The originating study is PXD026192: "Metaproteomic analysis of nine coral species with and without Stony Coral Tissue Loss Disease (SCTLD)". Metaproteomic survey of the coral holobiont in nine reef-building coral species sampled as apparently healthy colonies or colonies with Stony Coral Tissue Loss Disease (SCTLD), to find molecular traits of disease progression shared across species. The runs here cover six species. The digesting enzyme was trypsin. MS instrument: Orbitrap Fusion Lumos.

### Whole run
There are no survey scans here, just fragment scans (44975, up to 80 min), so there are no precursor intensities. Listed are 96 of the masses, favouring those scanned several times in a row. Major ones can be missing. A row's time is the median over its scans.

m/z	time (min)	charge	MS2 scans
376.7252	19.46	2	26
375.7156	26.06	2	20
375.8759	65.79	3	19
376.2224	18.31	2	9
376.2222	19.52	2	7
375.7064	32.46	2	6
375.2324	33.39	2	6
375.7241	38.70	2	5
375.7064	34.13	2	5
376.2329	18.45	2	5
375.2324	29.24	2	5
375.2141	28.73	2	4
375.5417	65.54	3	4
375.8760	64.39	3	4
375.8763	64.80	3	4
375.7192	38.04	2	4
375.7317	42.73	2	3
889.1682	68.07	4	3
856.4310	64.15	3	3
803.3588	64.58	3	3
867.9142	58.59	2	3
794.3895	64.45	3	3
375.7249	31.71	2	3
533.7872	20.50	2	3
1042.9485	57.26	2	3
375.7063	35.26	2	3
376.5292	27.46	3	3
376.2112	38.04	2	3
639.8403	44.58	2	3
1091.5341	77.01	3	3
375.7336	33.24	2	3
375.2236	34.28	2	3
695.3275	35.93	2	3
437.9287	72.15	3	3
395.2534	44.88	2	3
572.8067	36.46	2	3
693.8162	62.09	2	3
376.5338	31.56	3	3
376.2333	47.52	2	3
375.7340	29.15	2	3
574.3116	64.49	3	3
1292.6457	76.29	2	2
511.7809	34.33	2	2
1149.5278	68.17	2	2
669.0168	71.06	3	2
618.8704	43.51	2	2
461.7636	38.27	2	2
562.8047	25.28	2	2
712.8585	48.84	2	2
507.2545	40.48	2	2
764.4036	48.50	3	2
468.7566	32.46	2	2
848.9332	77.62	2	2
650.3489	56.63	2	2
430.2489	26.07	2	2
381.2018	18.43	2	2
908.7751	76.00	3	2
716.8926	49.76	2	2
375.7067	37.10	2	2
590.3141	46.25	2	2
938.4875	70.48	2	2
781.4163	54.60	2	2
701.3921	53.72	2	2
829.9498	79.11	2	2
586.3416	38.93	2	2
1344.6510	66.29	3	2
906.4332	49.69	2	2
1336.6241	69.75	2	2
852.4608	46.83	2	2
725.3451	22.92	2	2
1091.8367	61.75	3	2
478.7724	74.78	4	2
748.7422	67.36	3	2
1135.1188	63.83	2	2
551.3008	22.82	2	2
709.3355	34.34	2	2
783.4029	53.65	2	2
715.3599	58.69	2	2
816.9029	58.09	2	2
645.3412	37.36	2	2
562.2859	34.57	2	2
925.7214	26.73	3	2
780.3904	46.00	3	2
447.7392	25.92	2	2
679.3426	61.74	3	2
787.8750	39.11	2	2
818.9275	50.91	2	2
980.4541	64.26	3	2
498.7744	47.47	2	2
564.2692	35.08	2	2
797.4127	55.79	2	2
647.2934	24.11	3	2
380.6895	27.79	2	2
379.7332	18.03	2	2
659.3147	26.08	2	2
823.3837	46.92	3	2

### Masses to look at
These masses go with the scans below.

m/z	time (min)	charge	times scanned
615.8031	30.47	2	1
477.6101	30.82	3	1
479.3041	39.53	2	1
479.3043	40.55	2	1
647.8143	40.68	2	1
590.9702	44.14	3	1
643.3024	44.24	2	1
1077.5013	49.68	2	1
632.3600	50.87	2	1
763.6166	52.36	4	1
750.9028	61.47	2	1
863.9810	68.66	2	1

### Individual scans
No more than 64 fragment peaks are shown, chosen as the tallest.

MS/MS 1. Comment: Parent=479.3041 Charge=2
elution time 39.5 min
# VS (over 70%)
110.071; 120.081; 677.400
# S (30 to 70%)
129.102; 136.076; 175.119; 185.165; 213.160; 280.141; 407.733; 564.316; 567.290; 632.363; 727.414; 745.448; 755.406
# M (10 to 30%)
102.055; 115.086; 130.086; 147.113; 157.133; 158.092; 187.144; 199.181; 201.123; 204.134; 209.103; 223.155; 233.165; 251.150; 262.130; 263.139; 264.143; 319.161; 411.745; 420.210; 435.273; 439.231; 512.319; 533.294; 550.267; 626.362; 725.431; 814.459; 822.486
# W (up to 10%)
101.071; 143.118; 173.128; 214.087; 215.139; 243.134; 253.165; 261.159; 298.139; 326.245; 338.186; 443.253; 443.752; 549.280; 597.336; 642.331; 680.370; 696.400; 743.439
Putative peptide: VLLVITDGK
Probability correct: 0.40
Alternative assignments: VILVLTDGK (prob. 0.40); LVILVTDGK (prob. 0.20)
Peak labels (best match): 185.17 -> a(2) | 129.10 -> y(1)-H2O | 213.16 -> b(2) | 745.45 -> y(7) | 632.36 -> y(6) | 420.21 -> y(4) | 147.11 -> y(1) | 533.29 -> y(5) | 204.13 -> y(2) | 130.09 -> y(1)-NH3 | 319.16 -> y(3) | 326.25 -> b(3)

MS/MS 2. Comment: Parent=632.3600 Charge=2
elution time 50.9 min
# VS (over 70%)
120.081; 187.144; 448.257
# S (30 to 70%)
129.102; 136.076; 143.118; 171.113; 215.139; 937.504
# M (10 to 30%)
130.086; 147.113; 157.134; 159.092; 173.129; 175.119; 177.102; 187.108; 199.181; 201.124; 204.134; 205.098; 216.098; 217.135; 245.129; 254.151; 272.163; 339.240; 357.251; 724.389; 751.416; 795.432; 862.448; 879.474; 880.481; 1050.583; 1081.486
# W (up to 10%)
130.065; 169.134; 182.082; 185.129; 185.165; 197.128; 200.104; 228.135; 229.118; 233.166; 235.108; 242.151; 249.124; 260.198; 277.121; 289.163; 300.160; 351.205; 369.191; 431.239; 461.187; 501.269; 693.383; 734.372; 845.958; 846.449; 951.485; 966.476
Putative peptide: VATIQGFVPFGK
Probability correct: 0.99
Peak labels: 448.26 -> y(4) | 120.08 -> immonium F | 129.10 -> y(1)-H2O | 171.11 -> b(2) | 143.12 -> a(2) | 147.11 -> y(1) | 751.42 -> y(7) | 254.15 -> b(3)-H2O | 272.16 -> b(3) | 204.13 -> y(2) | 862.45 -> y(8)-NH3 | 130.09 -> y(1)-NH3 | 879.47 -> y(8) | 187.11 -> y(2)-NH3 | 351.21 -> y(3)
Probably mixed in: TLLGGVSDYVIK (2+), giving 215.14 -> b(2) | 260.20 -> y(2) | 724.39 -> y(6) | 880.48 -> y(8) | 937.50 -> y(9) | 1050.58 -> y(10)

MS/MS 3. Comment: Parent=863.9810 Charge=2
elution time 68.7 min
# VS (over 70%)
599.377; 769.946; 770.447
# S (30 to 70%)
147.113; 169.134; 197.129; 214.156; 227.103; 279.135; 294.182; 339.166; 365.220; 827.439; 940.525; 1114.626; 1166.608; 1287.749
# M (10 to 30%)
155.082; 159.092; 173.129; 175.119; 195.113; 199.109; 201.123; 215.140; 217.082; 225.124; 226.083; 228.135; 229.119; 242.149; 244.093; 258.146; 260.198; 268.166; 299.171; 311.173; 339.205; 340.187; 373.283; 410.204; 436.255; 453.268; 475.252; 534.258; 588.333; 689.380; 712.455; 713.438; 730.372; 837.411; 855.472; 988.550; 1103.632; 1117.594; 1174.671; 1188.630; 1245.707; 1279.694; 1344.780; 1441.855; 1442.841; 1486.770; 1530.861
Putative peptide: GMPPVAAYLN[+0.9840]IPEIIK
Probability correct: 0.95
Peak labels: 770.45 -> y(14)++ 13C | 769.95 -> y(14)++ | 599.38 -> y(5) | 294.18 -> int(PPV) | 147.11 -> y(1) | 365.22 -> int(PPVA) | 1245.71 -> y(11) | 260.20 -> y(2) | 340.19 -> int(IPE) | 1103.63 -> y(9) | 712.46 -> y(6) | 1174.67 -> y(10) | 436.26 -> int(PPVAA) | 453.27 -> int(IPEI) | 268.17 -> int(PVA) | 339.21 -> int(PVAA) | 242.15 -> int(VAA) | 373.28 -> y(3) | 855.47 -> prec-NH3++ | 1344.78 -> y(12)

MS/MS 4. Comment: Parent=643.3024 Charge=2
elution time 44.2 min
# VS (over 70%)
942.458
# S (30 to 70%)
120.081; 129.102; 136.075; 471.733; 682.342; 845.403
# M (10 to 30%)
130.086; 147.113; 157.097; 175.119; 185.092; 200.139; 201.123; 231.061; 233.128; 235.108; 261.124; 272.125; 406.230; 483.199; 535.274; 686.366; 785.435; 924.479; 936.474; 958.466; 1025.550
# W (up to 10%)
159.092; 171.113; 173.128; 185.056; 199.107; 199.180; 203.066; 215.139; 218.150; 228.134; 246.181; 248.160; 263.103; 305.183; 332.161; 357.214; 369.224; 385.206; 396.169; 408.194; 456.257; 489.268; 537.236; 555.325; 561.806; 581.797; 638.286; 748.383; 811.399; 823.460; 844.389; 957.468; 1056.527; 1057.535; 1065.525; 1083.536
Putative peptide: N[+0.9840]N[+0.9840]IPYFETSAK
Probability correct: 0.99
Peak labels: 942.46 -> y(8) | 845.40 -> y(7) | 682.34 -> y(6) | 120.08 -> immonium F | 129.10 -> y(1)-H2O | 471.73 -> y(8)++ | 136.08 -> immonium Y | 233.13 -> int(PY-CO) | 147.11 -> y(1) | 231.06 -> b(2) | 261.12 -> int(PY) | 406.23 -> y(4) | 200.14 -> y(2)-H2O | 201.12 -> y(2)-NH3 | 130.09 -> y(1)-NH3 | 535.27 -> y(5) | 537.24 -> int(PYFE) | 203.07 -> a(2) | 408.19 -> int(PYF) | 305.18 -> y(3) | 638.29 -> int(PYFET) | 218.15 -> y(2)

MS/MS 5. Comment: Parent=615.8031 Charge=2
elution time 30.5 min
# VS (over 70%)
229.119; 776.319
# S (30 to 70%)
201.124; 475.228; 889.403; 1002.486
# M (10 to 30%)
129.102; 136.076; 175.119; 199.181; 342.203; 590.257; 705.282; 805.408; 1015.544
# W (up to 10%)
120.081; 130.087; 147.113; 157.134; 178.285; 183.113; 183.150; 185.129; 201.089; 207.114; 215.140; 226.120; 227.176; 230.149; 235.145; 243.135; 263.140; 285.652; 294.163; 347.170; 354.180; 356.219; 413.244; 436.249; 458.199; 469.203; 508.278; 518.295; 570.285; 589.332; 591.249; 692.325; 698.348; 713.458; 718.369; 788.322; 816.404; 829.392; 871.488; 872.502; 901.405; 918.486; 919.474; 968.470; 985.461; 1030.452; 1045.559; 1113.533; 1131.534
Putative peptide: VEIIAN[+0.9840]DQGN[+0.9840]R
Probability correct: 0.98
Peak labels: 229.12 -> b(2) | 776.32 -> y(7) | 889.40 -> y(8) | 1002.49 -> y(9) | 201.12 -> a(2) | 475.23 -> y(4) | 342.20 -> b(3) | 705.28 -> y(6) | 590.26 -> y(5) | 175.12 -> y(1) | 199.18 -> int(II-CO) | 185.13 -> int(IA) | 157.13 -> int(IA-CO) | 1131.53 -> y(10) | 215.14 -> int(EI-CO) | 227.18 -> int(II) | 243.14 -> int(EI) | 458.20 -> y(4)-NH3 | 347.17 -> y(3) | 985.46 -> y(9)-NH3 | 356.22 -> int(EII)

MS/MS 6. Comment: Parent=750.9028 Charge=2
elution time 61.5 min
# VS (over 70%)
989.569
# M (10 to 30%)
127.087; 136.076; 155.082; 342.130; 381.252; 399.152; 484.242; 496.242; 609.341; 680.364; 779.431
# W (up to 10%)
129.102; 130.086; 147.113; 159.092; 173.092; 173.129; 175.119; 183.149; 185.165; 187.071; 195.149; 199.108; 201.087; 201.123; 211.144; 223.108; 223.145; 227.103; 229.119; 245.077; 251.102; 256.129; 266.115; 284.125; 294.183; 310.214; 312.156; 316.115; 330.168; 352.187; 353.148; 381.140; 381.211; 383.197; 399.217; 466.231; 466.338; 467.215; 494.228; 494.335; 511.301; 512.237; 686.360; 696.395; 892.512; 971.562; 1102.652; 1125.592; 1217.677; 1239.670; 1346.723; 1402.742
Putative peptide: GPEDLPLVAIDSFK
Probability correct: 0.99
Peak labels: 989.57 -> y(9) | 399.15 -> b(4) | 342.13 -> int(PED) | 484.24 -> a(5) | 680.36 -> y(6) | 155.08 -> b(2) | 779.43 -> y(7) | 609.34 -> y(11)++ | 381.25 -> int(PLVA) | 496.24 -> y(4) | 127.09 -> a(2) | 512.24 -> b(5) | 227.10 -> int(PE) | 284.13 -> b(3) | 1217.68 -> y(11) | 310.21 -> int(PLV) | 1102.65 -> y(10) | 183.15 -> int(LP-CO) | 211.14 -> int(LP) | 892.51 -> y(8) | 129.10 -> y(1)-H2O | 201.12 -> int(DL-CO) | 147.11 -> y(1) | 245.08 -> int(ED) | 494.34 -> int(PLVAI) | 381.14 -> b(4)-H2O | 1346.72 -> y(12) | 494.23 -> b(5)-H2O | 229.12 -> int(DL) | 294.18 -> y(2) | 256.13 -> a(3) | 971.56 -> y(9)-H2O | 199.11 -> int(PE-CO) | 381.21 -> y(3) | 130.09 -> y(1)-NH3 | 266.12 -> b(3)-H2O

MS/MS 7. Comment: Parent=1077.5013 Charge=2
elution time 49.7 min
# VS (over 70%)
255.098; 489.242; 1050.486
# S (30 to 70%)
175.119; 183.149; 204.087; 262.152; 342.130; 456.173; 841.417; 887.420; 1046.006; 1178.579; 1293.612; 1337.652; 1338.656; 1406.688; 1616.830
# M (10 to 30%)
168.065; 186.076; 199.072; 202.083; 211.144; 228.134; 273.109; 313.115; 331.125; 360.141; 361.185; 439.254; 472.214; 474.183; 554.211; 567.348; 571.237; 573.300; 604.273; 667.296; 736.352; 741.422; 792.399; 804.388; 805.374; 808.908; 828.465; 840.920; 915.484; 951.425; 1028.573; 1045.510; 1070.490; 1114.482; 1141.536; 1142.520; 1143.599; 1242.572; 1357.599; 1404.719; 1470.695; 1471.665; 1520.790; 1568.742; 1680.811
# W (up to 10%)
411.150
Putative peptide: [+42.0106]-TESNPLLDKYM[+15.9949]SLDQGER
Probability correct: 0.90
Peak labels: 489.24 -> y(4) | 255.10 -> b(2)-H2O | 1050.49 -> y(9)-CH4SO | 1293.61 -> y(11)-CH4SO | 1178.58 -> y(10)-CH4SO | 1406.69 -> y(12)-CH4SO | 887.42 -> y(8)-CH4SO | 1616.83 -> y(14)-CH4SO | 1046.01 -> prec-CH4SO++ 13C | 456.17 -> b(4)-H2O | 175.12 -> y(1) | 342.13 -> b(3)-H2O | 841.42 -> y(14)++ 13C | 1114.48 -> y(9) | 571.24 -> b(5) | 439.25 -> int(PLLD) | 474.18 -> b(4) | 1680.81 -> y(14) | 1357.60 -> y(11) | 273.11 -> b(2) | 604.27 -> y(5) | 804.39 -> y(7) | 360.14 -> b(3) | 1242.57 -> y(10) | 313.12 -> int(ESN-H2O) | 1470.70 -> y(12) | 840.92 -> y(14)++ | 1045.51 -> prec-CH4SO++ | 951.43 -> y(8) | 331.13 -> int(ESN) | 567.35 -> int(PLLDK) | 554.21 -> b(5)-NH3 | 472.21 -> y(4)-NH3 | 667.30 -> b(6)-NH3 | 361.19 -> y(3) | 792.40 -> y(13)++

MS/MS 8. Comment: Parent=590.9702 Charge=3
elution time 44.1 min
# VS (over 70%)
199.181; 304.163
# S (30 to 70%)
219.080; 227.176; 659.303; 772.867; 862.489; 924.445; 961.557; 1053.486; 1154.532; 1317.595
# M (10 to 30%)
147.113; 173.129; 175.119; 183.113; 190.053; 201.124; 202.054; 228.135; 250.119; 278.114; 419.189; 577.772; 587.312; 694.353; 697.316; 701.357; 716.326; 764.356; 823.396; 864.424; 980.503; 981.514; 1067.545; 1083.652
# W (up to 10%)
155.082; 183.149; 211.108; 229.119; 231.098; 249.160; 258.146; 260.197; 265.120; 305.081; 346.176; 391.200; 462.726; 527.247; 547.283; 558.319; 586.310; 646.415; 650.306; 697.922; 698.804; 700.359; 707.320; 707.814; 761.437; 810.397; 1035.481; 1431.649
Putative peptide: LLLNYTETEFKDER
Probability correct: 0.99
Peak labels: 199.18 -> a(2) | 304.16 -> y(2) | 1154.53 -> y(9) | 924.45 -> y(7) | 227.18 -> b(2) | 1053.49 -> y(8) | 772.87 -> y(12)++ | 1317.60 -> y(10) | 659.30 -> y(10)++ | 716.33 -> y(11)++ | 228.14 -> int(LN) | 175.12 -> y(1) | 694.35 -> y(5) | 577.77 -> y(9)++ | 823.40 -> y(6) | 250.12 -> int(NY-CO) | 419.19 -> y(3) | 764.36 -> y(12)-NH3++ | 278.11 -> int(NY) | 1035.48 -> y(8)-H2O | 707.81 -> y(11)-NH3++ | 547.28 -> y(4) | 462.73 -> y(7)++ | 527.25 -> y(8)++ | 1431.65 -> y(11) | 231.10 -> int(TE) | 391.20 -> int(LNY) | 707.32 -> y(11)-H2O++ | 265.12 -> int(YT)

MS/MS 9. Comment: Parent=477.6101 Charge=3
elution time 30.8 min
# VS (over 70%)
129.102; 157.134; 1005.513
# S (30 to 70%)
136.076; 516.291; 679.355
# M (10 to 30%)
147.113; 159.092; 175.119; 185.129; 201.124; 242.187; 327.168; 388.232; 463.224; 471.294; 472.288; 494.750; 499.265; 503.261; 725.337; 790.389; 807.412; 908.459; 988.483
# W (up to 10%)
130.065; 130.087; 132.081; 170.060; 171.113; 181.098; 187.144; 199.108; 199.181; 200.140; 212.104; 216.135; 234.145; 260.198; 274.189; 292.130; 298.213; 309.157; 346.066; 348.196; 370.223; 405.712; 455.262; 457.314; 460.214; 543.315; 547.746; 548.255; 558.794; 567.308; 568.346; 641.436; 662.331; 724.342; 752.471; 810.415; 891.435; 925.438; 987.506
Putative peptide: ALLKPTQYQNVR
Probability correct: 0.99
Peak labels: 157.13 -> a(2) | 1005.51 -> y(8) | 679.36 -> y(5) | 136.08 -> immonium Y | 516.29 -> y(4) | 388.23 -> y(3) | 185.13 -> b(2) | 503.26 -> y(8)++ | 908.46 -> y(7) | 175.12 -> y(1) | 790.39 -> y(6)-NH3 | 807.41 -> y(6) | 988.48 -> y(8)-NH3 | 494.75 -> y(8)-NH3++ | 242.19 -> int(LK) | 499.27 -> y(4)-NH3 | 327.17 -> int(PTQ) | 199.11 -> int(PT) | 567.31 -> y(9)++ | 370.22 -> y(3)-H2O | 752.47 -> b(7) | 891.44 -> y(7)-NH3 | 171.11 -> int(PT-CO) | 181.10 -> int(PT-H2O) | 309.16 -> int(PTQ-H2O) | 274.19 -> y(2) | 298.21 -> b(3) | 292.13 -> int(QY) | 558.79 -> y(9)-NH3++ | 987.51 -> y(8)-H2O | 662.33 -> y(5)-NH3 | 455.26 -> int(KPTQ)

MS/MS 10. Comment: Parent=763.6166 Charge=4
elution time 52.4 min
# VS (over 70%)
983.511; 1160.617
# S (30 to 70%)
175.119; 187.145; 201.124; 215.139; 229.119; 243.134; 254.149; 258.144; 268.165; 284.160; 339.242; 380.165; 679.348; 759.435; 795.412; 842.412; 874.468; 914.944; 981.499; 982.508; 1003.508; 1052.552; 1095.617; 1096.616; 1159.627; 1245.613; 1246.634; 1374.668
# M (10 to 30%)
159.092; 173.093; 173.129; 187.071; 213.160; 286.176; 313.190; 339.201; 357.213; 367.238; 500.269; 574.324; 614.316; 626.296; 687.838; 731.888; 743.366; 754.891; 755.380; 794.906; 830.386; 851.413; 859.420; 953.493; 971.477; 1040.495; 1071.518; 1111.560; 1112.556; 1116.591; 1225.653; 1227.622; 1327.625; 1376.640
Putative peptide: LKN[+0.9840]AEADLDSM[+15.9949]QETIEELEDGKADLQK at M+1
Probability correct: 0.90
Peak labels: 1003.51 -> y(9) | 795.41 -> y(14)++ 13C | 759.44 -> y(7) | 874.47 -> y(8) | 1374.67 -> y(12) | 258.14 -> y(2)-NH3 | 1245.61 -> y(11) | 914.94 -> y(16)-NH3++ | 971.48 -> b(9) | 859.42 -> y(15)++ | 743.37 -> b(7) | 1116.59 -> y(10) | 1040.50 -> y(18)++ | 687.84 -> y(12)++ | 574.32 -> y(5) | 830.39 -> b(15)-NH3++ | 1227.62 -> y(11)-H2O | 357.21 -> b(3) | 794.91 -> y(14)++ | 339.20 -> b(3)-H2O | 614.32 -> y(11)-H2O++

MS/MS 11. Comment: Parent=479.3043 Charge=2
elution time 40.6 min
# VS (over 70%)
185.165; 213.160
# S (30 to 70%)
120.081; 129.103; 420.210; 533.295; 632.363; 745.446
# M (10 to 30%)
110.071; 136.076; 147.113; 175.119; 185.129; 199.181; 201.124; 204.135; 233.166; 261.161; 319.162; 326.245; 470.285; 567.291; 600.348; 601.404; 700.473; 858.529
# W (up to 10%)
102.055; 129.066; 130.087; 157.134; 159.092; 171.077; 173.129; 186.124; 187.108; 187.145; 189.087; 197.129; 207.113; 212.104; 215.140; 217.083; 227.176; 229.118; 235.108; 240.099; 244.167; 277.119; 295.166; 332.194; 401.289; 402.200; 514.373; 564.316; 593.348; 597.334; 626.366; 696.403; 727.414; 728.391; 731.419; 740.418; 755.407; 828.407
Putative peptide: VLLVITDGK
Probability correct: 0.50
Alternative assignments: VILVLTDGK (prob. 0.50)
The I/L forms fit the peaks equally well.
Peak labels (best match): 185.17 -> a(2) | 213.16 -> b(2) | 745.45 -> y(7) | 632.36 -> y(6) | 533.30 -> y(5) | 420.21 -> y(4) | 129.10 -> y(1)-H2O | 204.14 -> y(2) | 319.16 -> y(3) | 326.25 -> b(3) | 147.11 -> y(1) | 199.18 -> int(LL-CO) | 858.53 -> y(8) | 227.18 -> int(LL) | 217.08 -> int(TD) | 130.09 -> y(1)-NH3 | 189.09 -> int(TD-CO) | 402.20 -> y(4)-H2O | 187.15 -> int(IT-CO) | 215.14 -> int(IT) | 186.12 -> y(2)-H2O | 197.13 -> int(IT-H2O) | 187.11 -> y(2)-NH3

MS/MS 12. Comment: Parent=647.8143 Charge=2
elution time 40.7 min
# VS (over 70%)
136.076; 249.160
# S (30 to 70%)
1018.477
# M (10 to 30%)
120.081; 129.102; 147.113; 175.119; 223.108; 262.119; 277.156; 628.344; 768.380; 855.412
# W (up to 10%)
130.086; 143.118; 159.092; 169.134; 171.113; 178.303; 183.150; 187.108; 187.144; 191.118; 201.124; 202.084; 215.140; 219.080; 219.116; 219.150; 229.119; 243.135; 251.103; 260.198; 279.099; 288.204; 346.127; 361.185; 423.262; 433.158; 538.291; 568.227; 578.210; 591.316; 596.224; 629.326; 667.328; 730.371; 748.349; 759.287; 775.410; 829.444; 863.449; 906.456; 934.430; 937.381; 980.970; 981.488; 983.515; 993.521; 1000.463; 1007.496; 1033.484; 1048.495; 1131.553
Putative peptide: YLYSTEDYIK
Probability correct: 0.99
Peak labels: 136.08 -> immonium Y | 249.16 -> a(2) | 1018.48 -> y(8) | 129.10 -> y(1)-H2O | 855.41 -> y(7) | 277.16 -> b(2) | 147.11 -> y(1) | 223.11 -> int(YS-CO) | 768.38 -> y(6) | 251.10 -> int(YS) | 423.26 -> y(3) | 130.09 -> y(1)-NH3 | 538.29 -> y(4) | 1131.55 -> y(9) | 1000.46 -> y(8)-H2O | 260.20 -> y(2) | 433.16 -> int(STED) | 667.33 -> y(5) | 279.10 -> int(DY) | 346.13 -> int(TED)

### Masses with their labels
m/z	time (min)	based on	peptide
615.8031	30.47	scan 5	VEIIAN[+0.9840]DQGN[+0.9840]R
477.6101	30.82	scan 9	ALLKPTQYQNVR
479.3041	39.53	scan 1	VLLVITDGK (only a guess)
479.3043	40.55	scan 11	VLLVITDGK (I or L uncertain)
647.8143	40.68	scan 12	YLYSTEDYIK
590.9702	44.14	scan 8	LLLNYTETEFKDER
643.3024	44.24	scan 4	N[+0.9840]N[+0.9840]IPYFETSAK
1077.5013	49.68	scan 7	[+42.0106]-TESNPLLDKYM[+15.9949]SLDQGER
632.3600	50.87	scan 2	VATIQGFVPFGK
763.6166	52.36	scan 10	LKN[+0.9840]AEADLDSM[+15.9949]QETIEELEDGKADLQK at M+1
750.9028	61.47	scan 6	GPEDLPLVAIDSFK
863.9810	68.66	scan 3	GMPPVAAYLN[+0.9840]IPEIIK